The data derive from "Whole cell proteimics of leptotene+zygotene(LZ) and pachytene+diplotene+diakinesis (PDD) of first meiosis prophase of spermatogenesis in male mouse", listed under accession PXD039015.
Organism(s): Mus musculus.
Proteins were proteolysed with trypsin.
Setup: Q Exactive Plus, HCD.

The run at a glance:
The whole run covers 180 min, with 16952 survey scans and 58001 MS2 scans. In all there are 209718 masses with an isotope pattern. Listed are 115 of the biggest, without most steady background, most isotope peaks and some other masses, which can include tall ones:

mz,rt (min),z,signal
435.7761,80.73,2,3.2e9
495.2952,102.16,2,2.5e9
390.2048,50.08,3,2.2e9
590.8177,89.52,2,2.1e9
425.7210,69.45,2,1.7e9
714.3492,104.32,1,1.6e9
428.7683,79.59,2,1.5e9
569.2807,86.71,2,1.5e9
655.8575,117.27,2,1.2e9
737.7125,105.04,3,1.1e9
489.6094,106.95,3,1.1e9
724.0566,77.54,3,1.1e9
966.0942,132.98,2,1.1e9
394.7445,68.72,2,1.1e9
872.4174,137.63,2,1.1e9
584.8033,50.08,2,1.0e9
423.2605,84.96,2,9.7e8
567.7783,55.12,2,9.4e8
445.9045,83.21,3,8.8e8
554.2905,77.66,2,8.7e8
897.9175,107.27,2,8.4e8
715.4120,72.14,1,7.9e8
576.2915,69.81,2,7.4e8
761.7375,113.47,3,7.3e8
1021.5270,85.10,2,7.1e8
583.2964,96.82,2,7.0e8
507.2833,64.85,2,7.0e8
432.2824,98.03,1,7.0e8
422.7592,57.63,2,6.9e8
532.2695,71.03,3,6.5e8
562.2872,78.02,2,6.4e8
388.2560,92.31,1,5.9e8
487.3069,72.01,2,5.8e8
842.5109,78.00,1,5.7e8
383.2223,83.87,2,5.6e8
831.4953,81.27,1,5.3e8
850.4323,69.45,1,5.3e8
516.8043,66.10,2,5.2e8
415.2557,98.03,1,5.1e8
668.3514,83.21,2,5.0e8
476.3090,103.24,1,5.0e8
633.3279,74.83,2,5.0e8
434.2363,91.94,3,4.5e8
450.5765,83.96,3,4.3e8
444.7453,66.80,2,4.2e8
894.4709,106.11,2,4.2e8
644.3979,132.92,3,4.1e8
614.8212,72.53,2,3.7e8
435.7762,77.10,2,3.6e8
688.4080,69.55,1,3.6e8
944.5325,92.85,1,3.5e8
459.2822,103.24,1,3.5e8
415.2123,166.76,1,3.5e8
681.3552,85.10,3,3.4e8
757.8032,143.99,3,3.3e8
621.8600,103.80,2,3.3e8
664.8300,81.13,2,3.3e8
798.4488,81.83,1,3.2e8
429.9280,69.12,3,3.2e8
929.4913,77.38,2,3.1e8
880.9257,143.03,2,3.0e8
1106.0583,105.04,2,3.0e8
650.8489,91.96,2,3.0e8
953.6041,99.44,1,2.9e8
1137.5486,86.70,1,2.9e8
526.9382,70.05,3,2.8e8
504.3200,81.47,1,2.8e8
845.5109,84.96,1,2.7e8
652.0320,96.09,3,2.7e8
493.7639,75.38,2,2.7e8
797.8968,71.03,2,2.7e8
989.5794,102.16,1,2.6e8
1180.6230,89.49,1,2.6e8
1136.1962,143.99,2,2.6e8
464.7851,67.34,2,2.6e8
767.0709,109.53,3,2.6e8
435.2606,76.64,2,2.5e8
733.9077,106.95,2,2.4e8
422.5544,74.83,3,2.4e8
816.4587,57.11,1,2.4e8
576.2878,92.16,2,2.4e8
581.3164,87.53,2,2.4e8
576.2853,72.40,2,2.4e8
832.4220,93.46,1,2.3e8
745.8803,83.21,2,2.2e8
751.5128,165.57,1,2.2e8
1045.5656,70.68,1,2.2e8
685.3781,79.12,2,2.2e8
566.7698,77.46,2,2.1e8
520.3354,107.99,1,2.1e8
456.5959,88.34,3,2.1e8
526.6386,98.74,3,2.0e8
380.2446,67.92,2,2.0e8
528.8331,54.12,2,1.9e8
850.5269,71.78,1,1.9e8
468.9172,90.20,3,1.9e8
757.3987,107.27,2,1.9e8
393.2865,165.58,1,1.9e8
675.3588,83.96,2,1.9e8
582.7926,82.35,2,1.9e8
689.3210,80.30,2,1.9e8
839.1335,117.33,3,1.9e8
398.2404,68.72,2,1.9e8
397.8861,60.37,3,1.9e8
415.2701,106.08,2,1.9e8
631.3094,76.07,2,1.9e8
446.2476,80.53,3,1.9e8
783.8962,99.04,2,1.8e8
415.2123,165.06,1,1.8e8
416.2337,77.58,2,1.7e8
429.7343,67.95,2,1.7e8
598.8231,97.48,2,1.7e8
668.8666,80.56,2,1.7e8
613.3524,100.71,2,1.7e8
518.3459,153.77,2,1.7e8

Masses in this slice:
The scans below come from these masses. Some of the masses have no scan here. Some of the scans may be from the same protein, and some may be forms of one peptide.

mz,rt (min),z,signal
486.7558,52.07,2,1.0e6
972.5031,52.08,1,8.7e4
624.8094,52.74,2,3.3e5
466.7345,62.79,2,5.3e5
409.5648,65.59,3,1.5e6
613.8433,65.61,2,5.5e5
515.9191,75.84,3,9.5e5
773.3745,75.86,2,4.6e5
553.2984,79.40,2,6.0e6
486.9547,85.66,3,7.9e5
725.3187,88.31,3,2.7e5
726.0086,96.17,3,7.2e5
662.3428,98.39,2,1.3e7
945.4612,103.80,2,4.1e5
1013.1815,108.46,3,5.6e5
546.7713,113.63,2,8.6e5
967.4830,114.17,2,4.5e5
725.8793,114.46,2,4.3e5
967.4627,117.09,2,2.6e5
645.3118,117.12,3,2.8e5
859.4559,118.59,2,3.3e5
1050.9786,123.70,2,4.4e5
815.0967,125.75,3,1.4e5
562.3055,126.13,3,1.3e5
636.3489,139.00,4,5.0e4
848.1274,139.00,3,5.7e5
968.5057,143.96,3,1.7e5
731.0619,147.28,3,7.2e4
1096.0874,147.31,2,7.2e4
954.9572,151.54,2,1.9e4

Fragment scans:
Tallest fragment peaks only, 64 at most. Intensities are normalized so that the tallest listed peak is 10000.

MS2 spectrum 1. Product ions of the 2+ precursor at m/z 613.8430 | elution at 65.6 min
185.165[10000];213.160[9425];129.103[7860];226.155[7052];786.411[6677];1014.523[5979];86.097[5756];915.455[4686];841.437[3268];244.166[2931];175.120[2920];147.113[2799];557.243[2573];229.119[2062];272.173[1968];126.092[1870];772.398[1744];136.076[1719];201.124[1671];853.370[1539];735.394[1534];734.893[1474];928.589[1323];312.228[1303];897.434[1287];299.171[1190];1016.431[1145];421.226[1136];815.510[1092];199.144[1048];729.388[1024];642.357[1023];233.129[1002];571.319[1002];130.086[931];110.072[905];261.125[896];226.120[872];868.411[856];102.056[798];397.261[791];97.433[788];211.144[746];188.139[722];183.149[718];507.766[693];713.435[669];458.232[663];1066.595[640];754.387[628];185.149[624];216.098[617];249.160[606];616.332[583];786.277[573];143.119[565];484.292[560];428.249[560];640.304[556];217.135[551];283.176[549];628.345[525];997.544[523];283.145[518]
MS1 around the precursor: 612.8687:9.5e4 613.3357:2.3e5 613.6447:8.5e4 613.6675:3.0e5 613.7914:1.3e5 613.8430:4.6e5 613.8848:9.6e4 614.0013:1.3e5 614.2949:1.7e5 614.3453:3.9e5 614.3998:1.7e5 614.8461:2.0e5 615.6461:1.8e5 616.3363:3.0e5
Ions assigned:
m/z 147.11: y1 +K
m/z 397.26: y3 +HI
m/z 484.29: y4 +S
m/z 571.32: y5 +S
m/z 642.36: y6 +A
m/z 729.39: y7 +S
m/z 786.41: y8 +G
m/z 915.46: y9 +E
m/z 458.23: y9++
m/z 1014.52: y10 +V
m/z 507.77: y10++
m/z 213.16: b2 +LV
m/z 312.23: b3 +V
m/z 129.10: y1-H2O
m/z 130.09: y1-NH3
m/z 897.43: y9-H2O
m/z 185.17: a2
m/z 199.14: int(VV)
m/z 201.12: int(VE-CO)
m/z 216.10: int(GSA)
m/z 229.12: int(VE)
m/z 86.10: immonium L/I
m/z 102.06: immonium E
m/z 110.07: immonium H
Peptide: LVVEGSASSHIK, near certain
From: Rapamycin-insensitive companion of mTOR (Rictor, Q6QI06)

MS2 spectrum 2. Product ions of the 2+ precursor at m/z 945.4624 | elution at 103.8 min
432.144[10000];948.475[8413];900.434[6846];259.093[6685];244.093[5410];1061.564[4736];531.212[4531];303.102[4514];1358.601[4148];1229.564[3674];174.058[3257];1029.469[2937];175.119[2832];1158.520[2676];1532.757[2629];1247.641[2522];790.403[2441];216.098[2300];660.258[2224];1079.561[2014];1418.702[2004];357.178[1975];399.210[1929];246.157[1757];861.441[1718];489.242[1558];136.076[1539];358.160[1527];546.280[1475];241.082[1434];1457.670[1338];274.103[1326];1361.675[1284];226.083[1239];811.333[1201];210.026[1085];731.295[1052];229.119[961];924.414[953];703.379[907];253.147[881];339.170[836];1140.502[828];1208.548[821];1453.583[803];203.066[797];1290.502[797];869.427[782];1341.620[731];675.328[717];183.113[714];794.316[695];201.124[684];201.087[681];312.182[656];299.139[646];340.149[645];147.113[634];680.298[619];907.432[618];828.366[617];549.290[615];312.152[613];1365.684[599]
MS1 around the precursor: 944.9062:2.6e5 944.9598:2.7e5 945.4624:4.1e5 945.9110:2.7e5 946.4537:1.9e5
Ions assigned:
m/z 175.12: y1 +R
m/z 246.16: y2 +A
m/z 489.24: y4 +NE
m/z 703.38: y6 +TI
m/z 790.40: y7 +S
m/z 861.44: y8 +A
m/z 948.48: y9 +S
m/z 1061.56: y10 +I
m/z 1247.64: y11 +W
m/z 1361.68: y12 +N
m/z 1418.70: y13 +G
m/z 1532.76: y14 +N
m/z 244.09: b2 +NE
m/z 357.18: b3 +I
m/z 828.37: b7
m/z 226.08: b2-H2O
m/z 339.17: b3-H2O
m/z 340.15: b3-NH3
m/z 811.33: b7-NH3
m/z 924.41: b8-NH3
m/z 216.10: a2
Peptide: NEINGNWISASTINEAR at M+1, near certain
From: Programmed cell death protein 4 (Pdcd4, Q61823)

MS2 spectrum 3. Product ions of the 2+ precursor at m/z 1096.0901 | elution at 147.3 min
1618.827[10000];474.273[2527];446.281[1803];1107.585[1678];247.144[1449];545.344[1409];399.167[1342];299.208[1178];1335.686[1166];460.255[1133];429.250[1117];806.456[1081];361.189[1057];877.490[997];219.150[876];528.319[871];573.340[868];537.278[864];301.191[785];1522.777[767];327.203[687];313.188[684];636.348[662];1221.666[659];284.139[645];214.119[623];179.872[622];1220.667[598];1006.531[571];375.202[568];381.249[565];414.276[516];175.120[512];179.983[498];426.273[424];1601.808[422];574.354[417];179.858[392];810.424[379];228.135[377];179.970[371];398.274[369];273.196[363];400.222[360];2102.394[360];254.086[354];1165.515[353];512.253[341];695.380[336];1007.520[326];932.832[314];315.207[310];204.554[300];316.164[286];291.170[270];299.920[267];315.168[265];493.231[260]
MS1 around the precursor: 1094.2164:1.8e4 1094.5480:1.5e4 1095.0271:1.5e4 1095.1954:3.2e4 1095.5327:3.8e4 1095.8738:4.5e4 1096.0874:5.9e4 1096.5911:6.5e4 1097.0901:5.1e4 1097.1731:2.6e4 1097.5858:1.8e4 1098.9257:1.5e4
Ions assigned:
m/z 175.12: y1 +R
m/z 537.28: y4 +NTF
m/z 636.35: y5 +V
m/z 806.46: y7 +GL
m/z 877.49: y8 +A
m/z 1006.53: y9 +E
m/z 1107.59: y10 +T
m/z 1220.67: y11 +I
m/z 1335.69: y12 +D
m/z 1618.83: y14 +PW
m/z 247.14: b2 +VF
m/z 474.27: b5 +LGG
m/z 573.34: b6 +V
m/z 1601.81: y14-NH3
m/z 219.15: a2
m/z 446.28: a5
m/z 545.34: a6
m/z 214.12: int(VN)
m/z 228.14: int(LGG)
m/z 284.14: int(PW)
m/z 315.17: int(VNT)
m/z 327.20: int(LVN)
m/z 375.20: int(FLGG)
m/z 399.17: int(PWD)
m/z 512.25: int(PWDI)
m/z 1221.67: y11 isotope
Peptide: VFLGGVPWDITEAGLVNTFR, near certain
From: Cytoplasmic polyadenylation element-binding protein 1 (Cpeb1, P70166)

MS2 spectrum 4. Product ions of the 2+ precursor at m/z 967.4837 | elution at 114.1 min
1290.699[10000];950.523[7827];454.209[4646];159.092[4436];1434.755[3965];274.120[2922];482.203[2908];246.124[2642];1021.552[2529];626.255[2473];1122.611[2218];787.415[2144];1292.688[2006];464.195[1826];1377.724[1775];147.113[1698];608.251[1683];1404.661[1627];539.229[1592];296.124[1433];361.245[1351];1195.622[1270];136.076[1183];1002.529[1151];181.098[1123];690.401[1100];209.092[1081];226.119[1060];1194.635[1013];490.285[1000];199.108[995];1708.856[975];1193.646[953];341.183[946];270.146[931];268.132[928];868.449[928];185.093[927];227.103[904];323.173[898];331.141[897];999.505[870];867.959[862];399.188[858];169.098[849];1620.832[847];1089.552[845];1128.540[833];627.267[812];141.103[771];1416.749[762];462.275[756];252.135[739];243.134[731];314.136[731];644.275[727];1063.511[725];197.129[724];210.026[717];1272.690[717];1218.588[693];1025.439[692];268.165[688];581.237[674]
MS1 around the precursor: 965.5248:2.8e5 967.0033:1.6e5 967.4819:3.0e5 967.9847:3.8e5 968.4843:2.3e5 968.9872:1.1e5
Ions assigned:
m/z 147.11: y1 +K
m/z 361.25: y3 +TL
m/z 490.29: y4 +E
m/z 690.40: y6 +SL
m/z 950.52: y8 +PY
m/z 1021.55: y9 +A
m/z 1122.61: y10 +T
m/z 1193.65: y11 +A
m/z 1290.70: y12 +P
m/z 1377.72: y13 +S
m/z 1434.76: y14 +G
m/z 1620.83: y15 +W
m/z 227.10: b2 +EP
m/z 314.14: b3 +S
m/z 644.28: b6 +WGS
m/z 1272.69: y12-H2O
m/z 1416.75: y14-H2O
m/z 209.09: b2-H2O
m/z 296.12: b3-H2O
m/z 482.20: b4-H2O
m/z 539.23: b5-H2O
m/z 626.26: b6-H2O
m/z 199.11: a2
m/z 141.10: int(PA-CO)
m/z 169.10: int(PA)
m/z 185.09: int(PS)
m/z 243.13: int(LE)
m/z 246.12: int(SW-CO)
m/z 252.14: int(PAT-H2O)
m/z 270.15: int(PAT)
m/z 274.12: int(SW)
m/z 331.14: int(SWG)
m/z 341.18: int(PATA)
m/z 136.08: immonium Y
m/z 159.09: immonium W
Peptide: EPSWGSPATAPYSLETLK, near certain
From: Solute carrier family 4 (anion exchanger), member 1, adaptor protein (Slc4a1ap, E9PX68)

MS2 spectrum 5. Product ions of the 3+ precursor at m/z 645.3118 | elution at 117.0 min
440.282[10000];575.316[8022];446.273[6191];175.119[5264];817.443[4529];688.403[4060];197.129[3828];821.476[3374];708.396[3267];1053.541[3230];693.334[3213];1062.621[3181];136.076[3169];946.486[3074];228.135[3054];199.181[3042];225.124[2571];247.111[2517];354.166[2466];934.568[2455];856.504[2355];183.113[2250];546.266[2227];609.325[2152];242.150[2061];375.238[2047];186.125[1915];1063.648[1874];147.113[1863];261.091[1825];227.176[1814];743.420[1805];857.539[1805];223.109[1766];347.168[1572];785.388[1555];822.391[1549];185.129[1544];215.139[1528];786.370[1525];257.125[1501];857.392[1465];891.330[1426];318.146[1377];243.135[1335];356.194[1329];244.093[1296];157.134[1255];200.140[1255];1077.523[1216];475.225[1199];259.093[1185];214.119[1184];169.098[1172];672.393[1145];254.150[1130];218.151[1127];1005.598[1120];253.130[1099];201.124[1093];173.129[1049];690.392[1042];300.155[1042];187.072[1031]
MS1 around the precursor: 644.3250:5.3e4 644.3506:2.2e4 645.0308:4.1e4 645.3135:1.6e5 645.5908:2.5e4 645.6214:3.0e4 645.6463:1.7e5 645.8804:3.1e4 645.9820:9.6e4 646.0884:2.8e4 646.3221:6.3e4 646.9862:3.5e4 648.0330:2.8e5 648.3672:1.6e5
Ions assigned:
m/z 175.12: y1 +R
m/z 375.24: y3 +TV
m/z 446.27: y4 +A
m/z 575.32: y5 +E
m/z 688.40: y6 +I
m/z 817.44: y7 +E
m/z 946.49: y8 +E
m/z 1077.52: y9 +M
m/z 185.13: b2 +LA
m/z 300.16: b3 +D
m/z 786.37: b8
m/z 857.39: b9 +A
m/z 157.13: a2
Peptide: LADAQSEAAMEEIEATVR, near certain
From: Iron-sulfur cluster co-chaperone protein HscB (Hscb, Q8K3A0)
Apparently also in the isolation window: GAVGALLVYDIAK, charge 2, m/z 645.38; its peaks: y1 147.11, y2 218.15, b3 228.14, b5 356.19, y5 609.33, y6 708.40, y7 821.48, y8 934.57, y9 1005.60, y10 1062.62

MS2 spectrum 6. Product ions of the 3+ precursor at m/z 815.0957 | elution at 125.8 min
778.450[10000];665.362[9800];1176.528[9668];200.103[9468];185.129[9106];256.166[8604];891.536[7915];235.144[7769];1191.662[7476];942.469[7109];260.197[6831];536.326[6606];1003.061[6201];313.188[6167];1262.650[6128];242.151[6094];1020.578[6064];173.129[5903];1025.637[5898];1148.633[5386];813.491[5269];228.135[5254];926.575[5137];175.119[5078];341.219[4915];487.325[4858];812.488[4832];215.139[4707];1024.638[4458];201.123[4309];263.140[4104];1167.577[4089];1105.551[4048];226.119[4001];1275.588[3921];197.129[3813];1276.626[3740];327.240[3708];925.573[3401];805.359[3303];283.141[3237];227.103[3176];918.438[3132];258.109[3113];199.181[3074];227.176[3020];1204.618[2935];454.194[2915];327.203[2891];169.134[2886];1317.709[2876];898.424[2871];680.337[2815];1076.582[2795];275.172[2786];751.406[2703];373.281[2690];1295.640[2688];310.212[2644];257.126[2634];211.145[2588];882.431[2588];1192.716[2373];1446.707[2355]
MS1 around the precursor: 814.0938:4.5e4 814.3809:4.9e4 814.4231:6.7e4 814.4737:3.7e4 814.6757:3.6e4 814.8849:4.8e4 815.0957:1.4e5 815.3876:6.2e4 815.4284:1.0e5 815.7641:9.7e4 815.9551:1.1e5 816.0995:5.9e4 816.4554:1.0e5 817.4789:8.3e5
Ions assigned:
m/z 175.12: y1 +R
m/z 536.33: y4 +FTI
m/z 665.36: y5 +E
m/z 778.45: y6 +L
m/z 891.54: y7 +L
m/z 1020.58: y8 +E
m/z 1148.63: y9 +Q
m/z 751.41: y13++
m/z 263.14: b2 +VY
m/z 942.47: b8
m/z 1167.58: b10 +PQ
m/z 1295.64: b12 +GA
m/z 235.14: a2
m/z 257.13: int(QGA)
m/z 283.14: int(PQG)
Peptide: VYSVQHLDPQGAQELLEFTIR, near certain
From: Integrator complex subunit 4 (Ints4, Q8CIM8)

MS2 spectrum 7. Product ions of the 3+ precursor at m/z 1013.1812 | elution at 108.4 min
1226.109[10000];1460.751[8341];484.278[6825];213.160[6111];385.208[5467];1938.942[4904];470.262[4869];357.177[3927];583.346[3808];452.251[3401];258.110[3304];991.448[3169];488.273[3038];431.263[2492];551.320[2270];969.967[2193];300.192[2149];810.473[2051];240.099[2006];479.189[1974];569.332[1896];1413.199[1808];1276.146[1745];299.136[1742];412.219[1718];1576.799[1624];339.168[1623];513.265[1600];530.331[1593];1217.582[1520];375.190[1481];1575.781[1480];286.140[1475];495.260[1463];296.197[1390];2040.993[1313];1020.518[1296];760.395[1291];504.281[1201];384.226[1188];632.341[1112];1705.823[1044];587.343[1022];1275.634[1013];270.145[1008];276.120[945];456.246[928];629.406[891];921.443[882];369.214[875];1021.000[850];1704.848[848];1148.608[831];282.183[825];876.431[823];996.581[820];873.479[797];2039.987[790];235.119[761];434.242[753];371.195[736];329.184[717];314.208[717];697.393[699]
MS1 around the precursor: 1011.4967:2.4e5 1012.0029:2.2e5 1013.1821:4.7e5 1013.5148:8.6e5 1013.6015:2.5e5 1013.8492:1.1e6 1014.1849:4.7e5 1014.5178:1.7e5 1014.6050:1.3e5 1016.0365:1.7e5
Ions assigned:
m/z 504.28: y4
m/z 632.34: y5 +Q
m/z 760.40: y6 +Q
m/z 873.48: y7 +L
m/z 1148.61: y9 +QF
m/z 1460.75: y12 +PSQ
m/z 1575.78: y13 +D
m/z 921.44: y15++ +HE
m/z 1938.94: y16 +P
m/z 969.97: y16++
m/z 2039.99: y17 +T
m/z 1226.11: y21++
m/z 1275.63: y22++ +V
m/z 1413.20: y25++ +SST
m/z 213.16: b2 +LV
m/z 300.19: b3 +S
m/z 488.27: b5 +ST
m/z 587.34: b6 +V
m/z 1217.58: y21-NH3++
m/z 282.18: b3-H2O
m/z 369.21: b4-H2O
m/z 470.26: b5-H2O
m/z 569.33: b6-H2O
m/z 235.12: int(PH)
m/z 258.11: int(SST-H2O)
m/z 276.12: int(SST)
m/z 299.14: int(PSN)
m/z 329.18: int(NIT)
m/z 375.19: int(VSST)
m/z 385.21: int(STVP)
m/z 412.22: int(PSNI)
m/z 479.19: int(PHED)
m/z 513.27: int(PSNIT)
m/z 1276.15: y22++ isotope
m/z 2040.99: y17 isotope
Peptide: LVSSTVPSNITPHEDPSQQFLQQSLER, near certain
From: Integrator complex subunit 4 (Ints4, Q8CIM8)

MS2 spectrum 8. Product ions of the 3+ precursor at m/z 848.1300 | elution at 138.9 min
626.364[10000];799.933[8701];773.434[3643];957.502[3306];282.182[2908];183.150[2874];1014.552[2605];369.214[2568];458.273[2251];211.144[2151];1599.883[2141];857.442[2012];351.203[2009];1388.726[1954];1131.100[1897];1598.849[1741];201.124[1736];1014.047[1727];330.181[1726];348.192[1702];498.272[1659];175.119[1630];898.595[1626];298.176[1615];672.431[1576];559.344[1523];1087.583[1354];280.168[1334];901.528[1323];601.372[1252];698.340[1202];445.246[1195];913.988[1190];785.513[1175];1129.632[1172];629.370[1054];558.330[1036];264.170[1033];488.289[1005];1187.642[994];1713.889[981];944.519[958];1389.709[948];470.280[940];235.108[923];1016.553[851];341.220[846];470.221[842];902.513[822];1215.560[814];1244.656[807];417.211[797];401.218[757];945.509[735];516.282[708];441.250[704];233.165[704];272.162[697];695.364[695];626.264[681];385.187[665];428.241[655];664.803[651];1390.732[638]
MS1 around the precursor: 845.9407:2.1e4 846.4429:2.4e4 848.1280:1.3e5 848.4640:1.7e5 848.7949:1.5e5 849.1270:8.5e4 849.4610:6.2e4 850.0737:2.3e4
Ions assigned:
m/z 175.12: y1 +R
m/z 458.27: y4 +PSV
m/z 626.36: y6 +PA
m/z 773.43: y7 +F
m/z 901.53: y8 +K
m/z 1016.55: y9 +D
m/z 1129.63: y10 +L
m/z 1244.66: y11 +D
m/z 1388.73: y13 +GS
m/z 1598.85: y15 +PL
m/z 799.93: y15++
m/z 1713.89: y16 +D
m/z 857.44: y16++
m/z 913.99: y17++ +L
m/z 957.50: y18++ +S
m/z 1014.05: y19++ +L
m/z 1087.58: y20++ +F
m/z 1131.10: y21++ +S
m/z 1187.64: y22++ +L
m/z 282.18: b3 +APL
m/z 369.21: b4 +S
m/z 516.28: b5 +F
m/z 629.37: b6 +L
m/z 944.52: b9 +SLD
m/z 441.25: y4-NH3
m/z 264.17: b3-H2O
m/z 351.20: b4-H2O
m/z 498.27: b5-H2O
m/z 341.22: a4
m/z 488.29: a5
m/z 601.37: a6
m/z 183.15: int(PL-CO)
m/z 201.12: int(LS)
m/z 211.14: int(PL)
m/z 235.11: int(SF)
m/z 280.17: int(PLS-H2O)
m/z 298.18: int(PLS)
m/z 330.18: int(LSF-H2O)
m/z 348.19: int(LSF)
m/z 445.25: int(PLSF)
m/z 558.33: int(PLSFL)
m/z 1014.55: y19++ isotope
Peptide: APLSFLSLDPLGSDLDKFPAPSVR, near certain
From: Cytoplasmic polyadenylation element-binding protein 1 (Cpeb1, P70166)

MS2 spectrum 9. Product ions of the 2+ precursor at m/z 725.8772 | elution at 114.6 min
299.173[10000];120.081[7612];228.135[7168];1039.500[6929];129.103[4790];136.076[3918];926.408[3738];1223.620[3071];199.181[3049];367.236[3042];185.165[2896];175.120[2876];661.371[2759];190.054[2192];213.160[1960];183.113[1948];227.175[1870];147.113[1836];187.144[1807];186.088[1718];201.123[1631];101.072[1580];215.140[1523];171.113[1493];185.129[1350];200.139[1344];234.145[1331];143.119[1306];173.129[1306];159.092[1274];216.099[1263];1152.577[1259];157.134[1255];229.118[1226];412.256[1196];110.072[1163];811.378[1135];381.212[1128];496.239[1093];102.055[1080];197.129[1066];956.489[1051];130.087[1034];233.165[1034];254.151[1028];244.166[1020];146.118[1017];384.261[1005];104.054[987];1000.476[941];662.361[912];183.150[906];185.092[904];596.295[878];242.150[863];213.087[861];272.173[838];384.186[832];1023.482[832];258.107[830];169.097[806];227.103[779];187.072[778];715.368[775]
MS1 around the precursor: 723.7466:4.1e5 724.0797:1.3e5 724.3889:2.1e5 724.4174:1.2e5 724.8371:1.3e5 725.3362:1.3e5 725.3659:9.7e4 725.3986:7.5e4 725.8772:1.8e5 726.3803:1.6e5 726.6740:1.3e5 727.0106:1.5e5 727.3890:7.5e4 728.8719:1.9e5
Ions assigned:
m/z 147.11: y1 +K
m/z 234.15: y2 +S
m/z 381.21: y3 +F
m/z 496.24: y4 +D
m/z 811.38: y7 +DSL
m/z 926.41: y8 +D
m/z 1039.50: y9 +L
m/z 1152.58: y10 +I
m/z 1223.62: y11 +A
m/z 228.14: b2 +IN
m/z 299.17: b3 +A
m/z 412.26: b4 +I
m/z 129.10: y1-H2O
m/z 130.09: y1-NH3
m/z 200.14: a2
m/z 384.26: a4
m/z 157.13: int(AI-CO)
m/z 173.13: int(SL-CO)
m/z 183.11: int(SL-H2O)
m/z 185.13: int(AI)
m/z 186.09: int(NA)
m/z 199.18: int(IL-CO)
m/z 201.12: int(SL)
m/z 227.18: int(IL)
m/z 229.12: int(LD)
m/z 120.08: immonium F
Peptide: INAILDDSLDFSK, near certain
From: Cytoplasmic polyadenylation element-binding protein 1 (Cpeb1, P70166)

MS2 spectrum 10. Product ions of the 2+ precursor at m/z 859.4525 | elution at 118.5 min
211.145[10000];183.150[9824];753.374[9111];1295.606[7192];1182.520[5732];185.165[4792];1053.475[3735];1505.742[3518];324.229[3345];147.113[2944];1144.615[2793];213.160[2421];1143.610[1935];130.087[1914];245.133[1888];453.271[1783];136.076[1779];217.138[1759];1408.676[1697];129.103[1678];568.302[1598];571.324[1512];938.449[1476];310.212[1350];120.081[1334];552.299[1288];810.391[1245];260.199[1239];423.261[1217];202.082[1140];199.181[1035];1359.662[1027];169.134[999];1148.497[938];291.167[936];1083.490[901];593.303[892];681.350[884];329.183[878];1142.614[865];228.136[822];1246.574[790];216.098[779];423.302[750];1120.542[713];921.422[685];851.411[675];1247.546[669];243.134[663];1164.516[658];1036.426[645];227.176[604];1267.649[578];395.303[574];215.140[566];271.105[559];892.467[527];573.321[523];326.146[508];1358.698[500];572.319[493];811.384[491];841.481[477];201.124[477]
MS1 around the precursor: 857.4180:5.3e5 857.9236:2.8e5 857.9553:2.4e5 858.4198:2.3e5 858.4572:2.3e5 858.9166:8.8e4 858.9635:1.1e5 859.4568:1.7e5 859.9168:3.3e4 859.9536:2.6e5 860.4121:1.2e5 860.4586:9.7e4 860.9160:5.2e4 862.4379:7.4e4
Ions assigned:
m/z 147.11: y1 +K
m/z 260.20: y2 +L
m/z 423.26: y3 +Y
m/z 552.30: y4 +E
m/z 681.35: y5 +E
m/z 810.39: y6 +E
m/z 938.45: y7 +Q
m/z 1053.48: y8 +D
m/z 1182.52: y9 +E
m/z 1295.61: y10 +L
m/z 1408.68: y11 +L
m/z 1505.74: y12 +P
m/z 753.37: y12++
m/z 213.16: b2 +VL
m/z 310.21: b3 +P
m/z 423.30: b4 +L
m/z 129.10: y1-H2O
m/z 130.09: y1-NH3
m/z 921.42: y7-NH3
m/z 1164.52: y9-H2O
m/z 185.17: a2
m/z 395.30: a4
m/z 183.15: int(LP-CO)
m/z 199.18: int(LL-CO)
m/z 211.15: int(LP)
m/z 215.14: int(LE-CO)
m/z 227.18: int(LL)
m/z 243.13: int(LE)
m/z 324.23: int(LPL)
m/z 453.27: int(PLLE)
m/z 568.30: int(PLLED)
m/z 136.08: immonium Y
Peptide: VLPLLEDQEEEYLK, near certain
From: Condensin-2 complex subunit G2 (Ncapg2, Q6DFV1)

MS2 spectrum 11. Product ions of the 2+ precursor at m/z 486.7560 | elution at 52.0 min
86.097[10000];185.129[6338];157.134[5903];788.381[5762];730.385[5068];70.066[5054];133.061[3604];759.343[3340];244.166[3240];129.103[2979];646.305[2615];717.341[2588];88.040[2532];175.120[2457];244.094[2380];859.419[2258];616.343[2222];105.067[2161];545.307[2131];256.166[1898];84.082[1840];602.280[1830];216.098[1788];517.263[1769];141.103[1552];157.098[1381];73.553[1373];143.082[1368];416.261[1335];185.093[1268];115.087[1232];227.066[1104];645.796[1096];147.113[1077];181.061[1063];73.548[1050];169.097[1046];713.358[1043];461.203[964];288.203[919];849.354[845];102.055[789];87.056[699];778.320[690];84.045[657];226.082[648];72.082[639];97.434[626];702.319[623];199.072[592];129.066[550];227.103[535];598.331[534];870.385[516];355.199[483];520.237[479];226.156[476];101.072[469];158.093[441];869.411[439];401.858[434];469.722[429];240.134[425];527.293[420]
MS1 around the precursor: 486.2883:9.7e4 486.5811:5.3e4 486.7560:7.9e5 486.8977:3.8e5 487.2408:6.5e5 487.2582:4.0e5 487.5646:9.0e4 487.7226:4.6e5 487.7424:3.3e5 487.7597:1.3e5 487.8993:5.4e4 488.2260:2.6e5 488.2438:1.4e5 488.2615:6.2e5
Ions assigned:
m/z 147.11: y1 +K
m/z 244.17: y2 +P
m/z 517.26: y5 +GSE
m/z 646.31: y6 +E
m/z 717.34: y7 +A
m/z 788.38: y8 +A
m/z 859.42: y9 +A
m/z 185.13: b2 +LA
m/z 256.17: b3 +A
m/z 129.10: y1-H2O
m/z 226.16: y2-H2O
m/z 355.20: y3-H2O
m/z 157.13: a2
m/z 115.09: int(AA-CO)
m/z 143.08: int(AA)
m/z 227.10: int(EP)
m/z 70.07: immonium P
m/z 84.05: immonium E-H2O
m/z 84.08: immonium K-NH3
m/z 86.10: immonium L/I
m/z 102.06: immonium E
Peptide: LAAAEGSEPK, near certain
From: Protein phosphatase inhibitor 2 (Ppp1r2, Q9DCL8)

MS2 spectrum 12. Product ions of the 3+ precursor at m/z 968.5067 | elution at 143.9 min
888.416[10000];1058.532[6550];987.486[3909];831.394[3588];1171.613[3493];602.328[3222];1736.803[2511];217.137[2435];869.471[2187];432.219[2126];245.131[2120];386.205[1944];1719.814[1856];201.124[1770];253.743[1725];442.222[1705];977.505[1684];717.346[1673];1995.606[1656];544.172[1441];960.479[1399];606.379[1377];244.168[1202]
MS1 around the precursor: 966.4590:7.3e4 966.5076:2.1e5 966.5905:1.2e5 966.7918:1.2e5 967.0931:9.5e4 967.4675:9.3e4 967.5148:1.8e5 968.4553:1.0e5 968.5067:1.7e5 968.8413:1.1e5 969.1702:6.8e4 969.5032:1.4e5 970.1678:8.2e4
Ions assigned:
m/z 432.22: y3 +QER
m/z 602.33: y5 +GL
m/z 717.35: y6 +D
m/z 831.39: y7 +N
m/z 888.42: y8 +G
m/z 987.49: y9 +V
m/z 1058.53: y10 +A
m/z 1171.61: y11 +I
m/z 245.13: b2 +MI
m/z 977.51: b9
m/z 960.48: b9-NH3
m/z 217.14: a2
m/z 201.12: int(TV)
m/z 386.21: int(TVNA)
Peptide: MITVNASLFPSSVANSLIAVGNDGLQER, very likely
From: Rapamycin-insensitive companion of mTOR (Rictor, Q6QI06)

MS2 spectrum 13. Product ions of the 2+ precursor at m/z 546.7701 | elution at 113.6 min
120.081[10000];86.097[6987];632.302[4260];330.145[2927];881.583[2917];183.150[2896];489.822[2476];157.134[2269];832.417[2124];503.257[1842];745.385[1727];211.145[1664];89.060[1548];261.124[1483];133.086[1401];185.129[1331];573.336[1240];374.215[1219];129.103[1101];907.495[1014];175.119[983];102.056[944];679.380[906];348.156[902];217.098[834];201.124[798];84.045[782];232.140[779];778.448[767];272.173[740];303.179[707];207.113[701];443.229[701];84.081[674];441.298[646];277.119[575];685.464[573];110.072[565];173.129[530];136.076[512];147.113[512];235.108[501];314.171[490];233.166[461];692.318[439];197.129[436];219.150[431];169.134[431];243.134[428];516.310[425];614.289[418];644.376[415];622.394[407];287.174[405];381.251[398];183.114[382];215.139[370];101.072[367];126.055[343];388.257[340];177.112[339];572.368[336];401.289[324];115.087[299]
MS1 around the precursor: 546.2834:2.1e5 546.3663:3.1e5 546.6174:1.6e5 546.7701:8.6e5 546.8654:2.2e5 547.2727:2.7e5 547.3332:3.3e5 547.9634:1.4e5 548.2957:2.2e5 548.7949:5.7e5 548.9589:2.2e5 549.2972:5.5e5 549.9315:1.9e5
Ions assigned:
m/z 175.12: y1 +R
m/z 232.14: y2 +G
m/z 303.18: y3 +A
m/z 374.22: y4 +A
m/z 503.26: y5 +E
m/z 632.30: y6 +E
m/z 745.39: y7 +L
m/z 832.42: y8 +S
m/z 261.12: b2 +[Acetyl]-AF
m/z 348.16: b3 +S
m/z 614.29: y6-H2O
m/z 330.15: b3-H2O
m/z 443.23: b4-H2O
m/z 173.13: int(SL-CO)
m/z 183.11: int(SL-H2O)
m/z 201.12: int(SL)
m/z 207.11: int(FS-CO)
m/z 215.14: int(LE-CO)
m/z 217.10: int(FS-H2O)
m/z 235.11: int(FS)
m/z 243.13: int(LE)
m/z 84.05: immonium E-H2O
m/z 86.10: immonium L/I
m/z 102.06: immonium E
m/z 120.08: immonium F
Peptide: [Acetyl]-AFSLEEAAGR, near certain
From: Cytoplasmic polyadenylation element-binding protein 1 (Cpeb1, P70166)

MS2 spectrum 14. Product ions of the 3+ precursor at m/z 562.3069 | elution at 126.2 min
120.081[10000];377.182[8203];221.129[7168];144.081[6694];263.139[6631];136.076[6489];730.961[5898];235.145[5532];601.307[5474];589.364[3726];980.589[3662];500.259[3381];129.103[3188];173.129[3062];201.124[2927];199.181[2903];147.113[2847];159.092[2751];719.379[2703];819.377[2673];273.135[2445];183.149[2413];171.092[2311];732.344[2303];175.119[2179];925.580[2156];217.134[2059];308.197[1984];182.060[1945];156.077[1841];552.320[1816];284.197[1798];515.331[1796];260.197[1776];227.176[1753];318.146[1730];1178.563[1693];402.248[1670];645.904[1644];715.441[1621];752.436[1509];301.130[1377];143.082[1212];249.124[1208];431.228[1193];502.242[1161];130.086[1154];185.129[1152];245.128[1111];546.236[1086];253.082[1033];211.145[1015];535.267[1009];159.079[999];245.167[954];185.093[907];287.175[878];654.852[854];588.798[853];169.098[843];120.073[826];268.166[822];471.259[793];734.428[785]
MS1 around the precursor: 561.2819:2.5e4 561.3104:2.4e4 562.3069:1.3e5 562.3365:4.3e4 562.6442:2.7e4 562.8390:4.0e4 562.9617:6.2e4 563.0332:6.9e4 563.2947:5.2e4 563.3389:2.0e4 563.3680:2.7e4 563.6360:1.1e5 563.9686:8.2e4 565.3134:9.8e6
Ions assigned:
m/z 175.12: y1 +R
m/z 500.26: y5
m/z 601.31: y6 +T
m/z 732.34: y7 +M
m/z 819.38: y8 +S
m/z 588.80: y11++ +PFL
m/z 201.12: b2 +IS
m/z 752.44: b7
m/z 734.43: b7-H2O
m/z 173.13: a2
m/z 308.20: int(PPL)
m/z 552.32: int(PPLPF)
m/z 120.08: immonium F
Peptide: ISPPLPFLSMTGNGPR at M+1, near certain
From: Cytoplasmic polyadenylation element-binding protein 1 (Cpeb1, P70166)

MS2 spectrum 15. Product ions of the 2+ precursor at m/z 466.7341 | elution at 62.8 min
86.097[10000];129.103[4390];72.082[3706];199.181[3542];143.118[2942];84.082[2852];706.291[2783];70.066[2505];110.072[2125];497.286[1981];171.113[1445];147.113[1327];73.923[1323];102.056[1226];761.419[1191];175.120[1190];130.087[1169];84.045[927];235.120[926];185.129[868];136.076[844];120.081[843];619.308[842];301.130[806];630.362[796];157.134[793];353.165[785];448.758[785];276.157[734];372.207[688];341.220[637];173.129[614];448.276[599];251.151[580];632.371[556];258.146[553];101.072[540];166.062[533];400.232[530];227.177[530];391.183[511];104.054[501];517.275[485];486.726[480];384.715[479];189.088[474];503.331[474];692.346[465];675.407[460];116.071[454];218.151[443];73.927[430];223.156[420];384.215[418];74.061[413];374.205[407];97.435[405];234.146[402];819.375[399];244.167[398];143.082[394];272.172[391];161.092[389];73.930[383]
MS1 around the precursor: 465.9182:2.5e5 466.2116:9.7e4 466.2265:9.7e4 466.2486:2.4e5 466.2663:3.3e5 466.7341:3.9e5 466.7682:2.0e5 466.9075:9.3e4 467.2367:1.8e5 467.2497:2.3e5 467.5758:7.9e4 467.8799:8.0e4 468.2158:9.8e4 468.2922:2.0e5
Ions assigned:
m/z 147.11: y1 +K
m/z 276.16: y2 +E
m/z 391.18: y3 +D
m/z 706.29: y6 +DAE
m/z 819.38: y7 +I
m/z 227.18: b2 +LI
m/z 129.10: y1-H2O
m/z 130.09: y1-NH3
m/z 258.15: y2-H2O
m/z 199.18: a2
m/z 84.05: immonium E-H2O
m/z 84.08: immonium K-NH3
m/z 86.10: immonium L/I
m/z 102.06: immonium E
Peptide: LIDAEDEK, near certain
From: Rab GTPase-activating protein 1 (Rabgap1, A2AWA9)

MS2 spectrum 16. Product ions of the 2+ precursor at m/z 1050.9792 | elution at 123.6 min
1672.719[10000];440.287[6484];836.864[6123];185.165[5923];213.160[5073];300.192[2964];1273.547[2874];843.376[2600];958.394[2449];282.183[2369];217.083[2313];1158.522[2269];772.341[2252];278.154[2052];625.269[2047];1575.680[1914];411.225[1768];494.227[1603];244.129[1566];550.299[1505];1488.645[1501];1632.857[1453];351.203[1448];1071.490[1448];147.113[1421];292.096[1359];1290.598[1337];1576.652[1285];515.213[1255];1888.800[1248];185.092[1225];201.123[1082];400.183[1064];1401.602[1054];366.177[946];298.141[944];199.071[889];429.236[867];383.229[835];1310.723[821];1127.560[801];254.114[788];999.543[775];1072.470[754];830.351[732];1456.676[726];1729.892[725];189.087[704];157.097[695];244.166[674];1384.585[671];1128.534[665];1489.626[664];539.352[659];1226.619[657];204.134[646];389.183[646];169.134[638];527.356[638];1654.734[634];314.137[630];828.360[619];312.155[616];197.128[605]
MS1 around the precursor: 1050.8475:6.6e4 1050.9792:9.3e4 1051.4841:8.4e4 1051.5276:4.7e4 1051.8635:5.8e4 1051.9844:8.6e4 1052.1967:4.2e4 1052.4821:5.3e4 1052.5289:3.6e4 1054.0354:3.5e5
Ions assigned:
m/z 147.11: y1 +K
m/z 278.15: y2 +M
m/z 494.23: y4 +SE
m/z 625.27: y5 +M
m/z 772.34: y6 +F
m/z 843.38: y7 +A
m/z 958.39: y8 +D
m/z 1071.49: y9 +L
m/z 1158.52: y10 +S
m/z 1273.55: y11 +D
m/z 1401.60: y12 +Q
m/z 1488.65: y13 +S
m/z 1575.68: y14 +S
m/z 1672.72: y15 +P
m/z 836.86: y15++
m/z 1888.80: y17 +SE
m/z 213.16: b2 +VL
m/z 300.19: b3 +S
m/z 429.24: b4 +E
m/z 389.18: y3-H2O
m/z 1384.59: y12-NH3
m/z 828.36: y15-NH3++
m/z 282.18: b3-H2O
m/z 411.23: b4-H2O
m/z 185.17: a2
m/z 157.10: int(PS-CO)
m/z 185.09: int(PS)
m/z 189.09: int(SE-CO)
m/z 199.07: int(SE-H2O)
m/z 201.12: int(LS)
m/z 217.08: int(SE)
m/z 314.14: int(SEP)
m/z 400.18: int(PSSQ)
m/z 515.21: int(PSSQD)
Peptide: VLSEPSSQDSLDAFMSEMK, near certain
From: Solute carrier family 4 (anion exchanger), member 1, adaptor protein (Slc4a1ap, E9PX68)

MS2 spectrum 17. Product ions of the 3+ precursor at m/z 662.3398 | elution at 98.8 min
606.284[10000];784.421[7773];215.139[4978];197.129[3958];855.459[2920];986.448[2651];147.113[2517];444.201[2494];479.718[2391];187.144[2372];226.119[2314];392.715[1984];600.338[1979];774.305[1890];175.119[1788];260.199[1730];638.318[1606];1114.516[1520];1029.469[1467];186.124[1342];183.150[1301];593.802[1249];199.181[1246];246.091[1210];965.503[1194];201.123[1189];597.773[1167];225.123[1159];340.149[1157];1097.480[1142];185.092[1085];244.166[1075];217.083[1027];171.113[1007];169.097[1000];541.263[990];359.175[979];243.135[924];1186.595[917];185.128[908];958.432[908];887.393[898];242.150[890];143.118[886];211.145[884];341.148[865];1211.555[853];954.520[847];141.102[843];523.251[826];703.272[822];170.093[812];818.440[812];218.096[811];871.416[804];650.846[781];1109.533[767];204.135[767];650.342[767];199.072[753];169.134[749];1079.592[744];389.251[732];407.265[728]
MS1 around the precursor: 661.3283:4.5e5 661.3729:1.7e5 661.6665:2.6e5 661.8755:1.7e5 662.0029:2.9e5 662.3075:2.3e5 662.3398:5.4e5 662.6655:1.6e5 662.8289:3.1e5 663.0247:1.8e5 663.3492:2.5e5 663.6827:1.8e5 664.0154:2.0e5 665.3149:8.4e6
Ions assigned:
m/z 147.11: y1 +K
m/z 244.17: y2 +P
m/z 600.34: y6
m/z 784.42: y8 +PS
m/z 392.72: y8++
m/z 855.46: y9 +A
m/z 954.52: y10 +V
m/z 703.27: b6
m/z 774.31: b7 +A
m/z 887.39: b8 +L
m/z 958.43: b9 +A
m/z 1029.47: b10 +A
m/z 242.15: int(AAV)
m/z 541.26: int(PSPTSA)
Peptide: MDQEQAALAAVAPSPTSAPK at M+2, near certain
From: Cytoplasmic polyadenylation element-binding protein 1 (Cpeb1, P70166)

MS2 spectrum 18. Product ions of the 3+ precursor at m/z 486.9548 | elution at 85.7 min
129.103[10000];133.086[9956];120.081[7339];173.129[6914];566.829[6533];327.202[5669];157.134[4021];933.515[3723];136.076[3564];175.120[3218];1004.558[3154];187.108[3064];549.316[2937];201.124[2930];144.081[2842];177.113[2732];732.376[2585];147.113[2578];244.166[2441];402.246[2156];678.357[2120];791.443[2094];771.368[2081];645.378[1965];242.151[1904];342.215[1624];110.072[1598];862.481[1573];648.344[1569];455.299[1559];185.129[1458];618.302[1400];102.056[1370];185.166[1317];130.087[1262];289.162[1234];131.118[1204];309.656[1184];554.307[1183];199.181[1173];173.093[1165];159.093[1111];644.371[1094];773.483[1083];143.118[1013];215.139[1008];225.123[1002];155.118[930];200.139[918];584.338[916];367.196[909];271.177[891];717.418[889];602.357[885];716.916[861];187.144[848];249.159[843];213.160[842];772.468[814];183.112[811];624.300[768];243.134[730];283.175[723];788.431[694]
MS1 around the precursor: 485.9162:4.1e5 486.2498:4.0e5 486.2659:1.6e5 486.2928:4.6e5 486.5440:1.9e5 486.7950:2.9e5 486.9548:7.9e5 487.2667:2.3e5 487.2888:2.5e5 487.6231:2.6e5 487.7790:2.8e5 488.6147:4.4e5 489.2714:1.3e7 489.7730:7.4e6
Ions assigned:
m/z 175.12: y1 +R
m/z 645.38: y5
m/z 566.83: y10++
m/z 327.20: b3 +TKP
m/z 249.16: b5++ +VA
m/z 644.37: b6 +F
m/z 584.34: b11-H2O++
m/z 120.08: immonium F
Peptide: TKPVAFAVRTNVR, likely
From: Voltage-dependent L-type calcium channel subunit beta-2 (Cacnb2, Q8CC27), if the peptide is right

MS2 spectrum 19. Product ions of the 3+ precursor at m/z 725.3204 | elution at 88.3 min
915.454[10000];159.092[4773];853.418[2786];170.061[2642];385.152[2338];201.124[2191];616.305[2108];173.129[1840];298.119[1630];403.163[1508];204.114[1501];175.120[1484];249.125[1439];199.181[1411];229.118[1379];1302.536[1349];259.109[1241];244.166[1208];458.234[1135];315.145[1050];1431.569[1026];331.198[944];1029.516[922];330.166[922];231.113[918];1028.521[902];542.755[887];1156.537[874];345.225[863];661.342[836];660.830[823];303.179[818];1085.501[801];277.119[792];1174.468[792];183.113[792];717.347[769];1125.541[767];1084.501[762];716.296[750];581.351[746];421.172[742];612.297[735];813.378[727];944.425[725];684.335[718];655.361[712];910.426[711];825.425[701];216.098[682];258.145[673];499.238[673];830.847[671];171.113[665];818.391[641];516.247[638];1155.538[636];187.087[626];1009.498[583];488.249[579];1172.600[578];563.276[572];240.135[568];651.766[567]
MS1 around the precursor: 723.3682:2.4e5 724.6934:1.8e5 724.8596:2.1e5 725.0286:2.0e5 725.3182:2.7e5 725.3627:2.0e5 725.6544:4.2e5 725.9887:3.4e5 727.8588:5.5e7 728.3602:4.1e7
Ions assigned:
m/z 244.17: y2 +PK
m/z 331.20: y3 +S
m/z 684.34: y6 +SEH
m/z 813.38: y7 +E
m/z 944.43: y8 +M
m/z 1174.47: y10 +DD
m/z 1302.54: y12 +GA
m/z 651.77: y12++
m/z 1431.57: y13 +E
m/z 716.30: y13++
m/z 315.15: b2 +WQ
m/z 298.12: b2-NH3
m/z 330.17: int(TVE)
m/z 159.09: immonium W
Peptide: WQTVEVEGADDMESEHSPK, near certain
From: Condensin-2 complex subunit G2 (Ncapg2, Q6DFV1)

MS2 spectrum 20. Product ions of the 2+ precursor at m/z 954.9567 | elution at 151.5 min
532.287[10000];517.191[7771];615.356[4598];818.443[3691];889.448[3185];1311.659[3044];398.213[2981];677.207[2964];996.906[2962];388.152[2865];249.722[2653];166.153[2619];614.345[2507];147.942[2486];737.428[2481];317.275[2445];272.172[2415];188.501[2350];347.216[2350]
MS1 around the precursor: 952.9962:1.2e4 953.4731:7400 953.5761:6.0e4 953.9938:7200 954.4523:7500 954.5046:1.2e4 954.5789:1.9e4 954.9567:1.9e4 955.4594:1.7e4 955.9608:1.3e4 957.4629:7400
Ions assigned:
m/z 272.17: y2 +PR
m/z 532.29: y4 +PY
m/z 889.45: y7 +IED
m/z 388.15: b3 +[Gln->pyro-Glu]-QFE
m/z 517.19: b4 +E
Peptide: [Gln->pyro-Glu]-QFEELYNLIEDPYPR, very likely
From: Condensin-2 complex subunit G2 (Ncapg2, Q6DFV1)

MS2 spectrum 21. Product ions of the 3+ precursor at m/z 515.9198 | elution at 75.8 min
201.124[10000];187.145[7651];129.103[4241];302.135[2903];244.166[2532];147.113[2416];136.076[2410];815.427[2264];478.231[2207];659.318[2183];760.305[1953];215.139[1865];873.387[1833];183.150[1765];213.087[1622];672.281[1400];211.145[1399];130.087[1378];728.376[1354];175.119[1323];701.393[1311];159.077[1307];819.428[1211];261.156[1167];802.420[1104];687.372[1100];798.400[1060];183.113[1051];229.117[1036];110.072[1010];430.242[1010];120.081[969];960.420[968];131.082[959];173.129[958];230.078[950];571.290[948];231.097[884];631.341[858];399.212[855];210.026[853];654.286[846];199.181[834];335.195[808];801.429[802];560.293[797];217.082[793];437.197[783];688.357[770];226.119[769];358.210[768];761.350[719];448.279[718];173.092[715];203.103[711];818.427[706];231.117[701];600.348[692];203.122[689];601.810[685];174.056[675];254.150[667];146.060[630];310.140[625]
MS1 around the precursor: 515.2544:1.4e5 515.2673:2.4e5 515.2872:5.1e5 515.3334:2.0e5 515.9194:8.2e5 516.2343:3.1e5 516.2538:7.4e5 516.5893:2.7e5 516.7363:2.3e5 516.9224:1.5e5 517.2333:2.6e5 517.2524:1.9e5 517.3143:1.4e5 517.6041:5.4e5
Ions assigned:
m/z 147.11: y1 +K
m/z 261.16: y2 +N
m/z 131.08: y2++
m/z 631.34: y6
m/z 601.81: y11++
m/z 659.32: y12++ +D
m/z 229.12: b2 +DL
m/z 129.10: y1-H2O
m/z 130.09: y1-NH3
m/z 201.12: a2
Peptide: DLDNAEEKADALNK, very likely
From: Rab GTPase-activating protein 1 (Rabgap1, A2AWA9)

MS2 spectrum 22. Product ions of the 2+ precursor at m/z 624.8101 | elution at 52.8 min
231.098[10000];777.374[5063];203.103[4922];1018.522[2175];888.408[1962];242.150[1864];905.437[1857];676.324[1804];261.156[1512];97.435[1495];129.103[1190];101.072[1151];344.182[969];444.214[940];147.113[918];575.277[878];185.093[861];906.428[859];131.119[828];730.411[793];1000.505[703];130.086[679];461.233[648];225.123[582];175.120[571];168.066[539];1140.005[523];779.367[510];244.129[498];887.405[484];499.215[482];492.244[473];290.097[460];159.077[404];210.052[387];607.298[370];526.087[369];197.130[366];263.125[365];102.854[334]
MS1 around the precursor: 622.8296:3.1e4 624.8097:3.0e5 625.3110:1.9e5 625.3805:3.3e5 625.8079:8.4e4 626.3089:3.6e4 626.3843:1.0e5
Ions assigned:
m/z 147.11: y1 +K
m/z 261.16: y2 +N
m/z 461.23: y4 +AE
m/z 575.28: y5 +N
m/z 676.32: y6 +T
m/z 777.37: y7 +T
m/z 905.44: y8 +Q
m/z 1018.52: y9 +L
m/z 231.10: b2 +TE
m/z 344.18: b3 +L
m/z 129.10: y1-H2O
m/z 130.09: y1-NH3
m/z 244.13: y2-NH3
m/z 444.21: y4-NH3
m/z 888.41: y8-NH3
m/z 1000.51: y9-H2O
m/z 203.10: a2
m/z 242.15: int(LQ)
m/z 101.07: immonium Q
Peptide: TELQTTNAENK, near certain
From: Solute carrier family 4 (anion exchanger), member 1, adaptor protein (Slc4a1ap, E9PX68)

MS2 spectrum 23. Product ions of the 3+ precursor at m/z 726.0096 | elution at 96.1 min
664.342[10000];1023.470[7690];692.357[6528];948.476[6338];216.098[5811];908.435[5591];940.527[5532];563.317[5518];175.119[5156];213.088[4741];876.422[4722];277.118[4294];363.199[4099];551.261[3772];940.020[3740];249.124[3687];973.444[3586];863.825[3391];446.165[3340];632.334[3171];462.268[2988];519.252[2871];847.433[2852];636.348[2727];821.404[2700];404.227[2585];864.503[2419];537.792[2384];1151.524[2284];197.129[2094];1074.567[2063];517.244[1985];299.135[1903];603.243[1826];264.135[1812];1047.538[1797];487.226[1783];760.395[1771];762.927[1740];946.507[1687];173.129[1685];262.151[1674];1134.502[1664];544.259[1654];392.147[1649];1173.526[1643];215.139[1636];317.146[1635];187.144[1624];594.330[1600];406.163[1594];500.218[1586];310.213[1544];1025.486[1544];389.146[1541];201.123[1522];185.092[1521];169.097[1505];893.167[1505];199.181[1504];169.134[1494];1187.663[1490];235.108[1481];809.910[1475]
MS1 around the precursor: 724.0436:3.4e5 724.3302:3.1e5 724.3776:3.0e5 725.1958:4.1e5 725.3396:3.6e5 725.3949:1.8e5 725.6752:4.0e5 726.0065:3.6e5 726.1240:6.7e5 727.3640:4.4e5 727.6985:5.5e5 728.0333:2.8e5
Ions assigned:
m/z 175.12: y1 +R
m/z 262.15: y2 +S
m/z 363.20: y3 +T
m/z 462.27: y4 +V
m/z 563.32: y5 +T
m/z 692.36: y6 +E
m/z 821.40: y7 +E
m/z 908.44: y8 +S
m/z 1151.52: y10 +QD
m/z 551.26: b5
m/z 664.34: b6 +L
m/z 876.42: b8 +PD
m/z 636.35: a6
m/z 603.24: int(PDFQD)
Peptide: GIHDQLPDFQDSEETVTSR at M+2, near certain
From: Cytoplasmic polyadenylation element-binding protein 1 (Cpeb1, P70166)

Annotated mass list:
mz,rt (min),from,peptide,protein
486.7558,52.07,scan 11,LAAAEGSEPK,Ppp1r2
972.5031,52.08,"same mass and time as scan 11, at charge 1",LAAAEGSEPK,Ppp1r2
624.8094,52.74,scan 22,TELQTTNAENK,Slc4a1ap
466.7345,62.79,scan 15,LIDAEDEK,Rabgap1
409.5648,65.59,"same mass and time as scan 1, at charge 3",LVVEGSASSHIK,Rictor
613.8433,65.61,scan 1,LVVEGSASSHIK,Rictor
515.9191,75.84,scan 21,DLDNAEEKADALNK,Rabgap1
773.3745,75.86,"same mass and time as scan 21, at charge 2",DLDNAEEKADALNK,Rabgap1
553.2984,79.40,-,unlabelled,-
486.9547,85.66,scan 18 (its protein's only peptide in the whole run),TKPVAFAVRTNVR (uncertain),"Cacnb2, if the peptide is right (rests on one peptide)"
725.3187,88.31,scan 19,WQTVEVEGADDMESEHSPK,Ncapg2
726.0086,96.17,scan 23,GIHDQLPDFQDSEETVTSR at M+2,Cpeb1
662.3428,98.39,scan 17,MDQEQAALAAVAPSPTSAPK at M+2,Cpeb1
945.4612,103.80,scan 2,NEINGNWISASTINEAR at M+1,Pdcd4
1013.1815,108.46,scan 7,LVSSTVPSNITPHEDPSQQFLQQSLER,Ints4
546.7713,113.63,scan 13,[Acetyl]-AFSLEEAAGR,Cpeb1
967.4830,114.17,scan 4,EPSWGSPATAPYSLETLK,Slc4a1ap
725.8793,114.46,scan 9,INAILDDSLDFSK,Cpeb1
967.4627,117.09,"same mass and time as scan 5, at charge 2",LADAQSEAAMEEIEATVR,Hscb
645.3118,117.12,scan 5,LADAQSEAAMEEIEATVR,Hscb
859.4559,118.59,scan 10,VLPLLEDQEEEYLK,Ncapg2
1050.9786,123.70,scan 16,VLSEPSSQDSLDAFMSEMK,Slc4a1ap
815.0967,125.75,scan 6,VYSVQHLDPQGAQELLEFTIR,Ints4
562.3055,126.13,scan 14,ISPPLPFLSMTGNGPR at M+1,Cpeb1
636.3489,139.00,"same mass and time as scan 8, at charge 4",APLSFLSLDPLGSDLDKFPAPSVR,Cpeb1
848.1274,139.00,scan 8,APLSFLSLDPLGSDLDKFPAPSVR,Cpeb1
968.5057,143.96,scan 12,MITVNASLFPSSVANSLIAVGNDGLQER,Rictor
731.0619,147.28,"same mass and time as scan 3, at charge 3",VFLGGVPWDITEAGLVNTFR,Cpeb1
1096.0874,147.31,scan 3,VFLGGVPWDITEAGLVNTFR,Cpeb1
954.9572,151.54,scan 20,[Gln->pyro-Glu]-QFEELYNLIEDPYPR,Ncapg2

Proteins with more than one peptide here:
- Scans 1 and 12: 2 peptides of Rapamycin-insensitive companion of mTOR (Rictor, Q6QI06). These scans cover residues 153-180 and 1202-1213 of its 1708 residues.
- Scans 3, 8, 9, 13, 14, 17 and 23: 7 peptides of Cytoplasmic polyadenylation element-binding protein 1 (Cpeb1, P70166). These scans cover residues 2-11, 36-48, 57-75, 142-165, 206-221, 232-251 and 312-331 of its 561 residues.
- Scans 4, 16 and 22: 3 peptides of Solute carrier family 4 (anion exchanger), member 1, adaptor protein (Slc4a1ap, E9PX68). These scans cover residues 102-119, 472-490 and 535-545 of its 744 residues.
- Scans 6 and 7: 2 peptides of Integrator complex subunit 4 (Ints4, Q8CIM8). These scans cover residues 595-642 of its 964 residues.
- Scans 10, 19 and 20: 3 peptides of Condensin-2 complex subunit G2 (Ncapg2, Q6DFV1). These scans cover residues 70-88, 376-390 and 853-866 of its 1138 residues.
- Scans 15 and 21: 2 peptides of Rab GTPase-activating protein 1 (Rabgap1, A2AWA9). These scans cover residues 868-881 and 890-897 of its 1064 residues.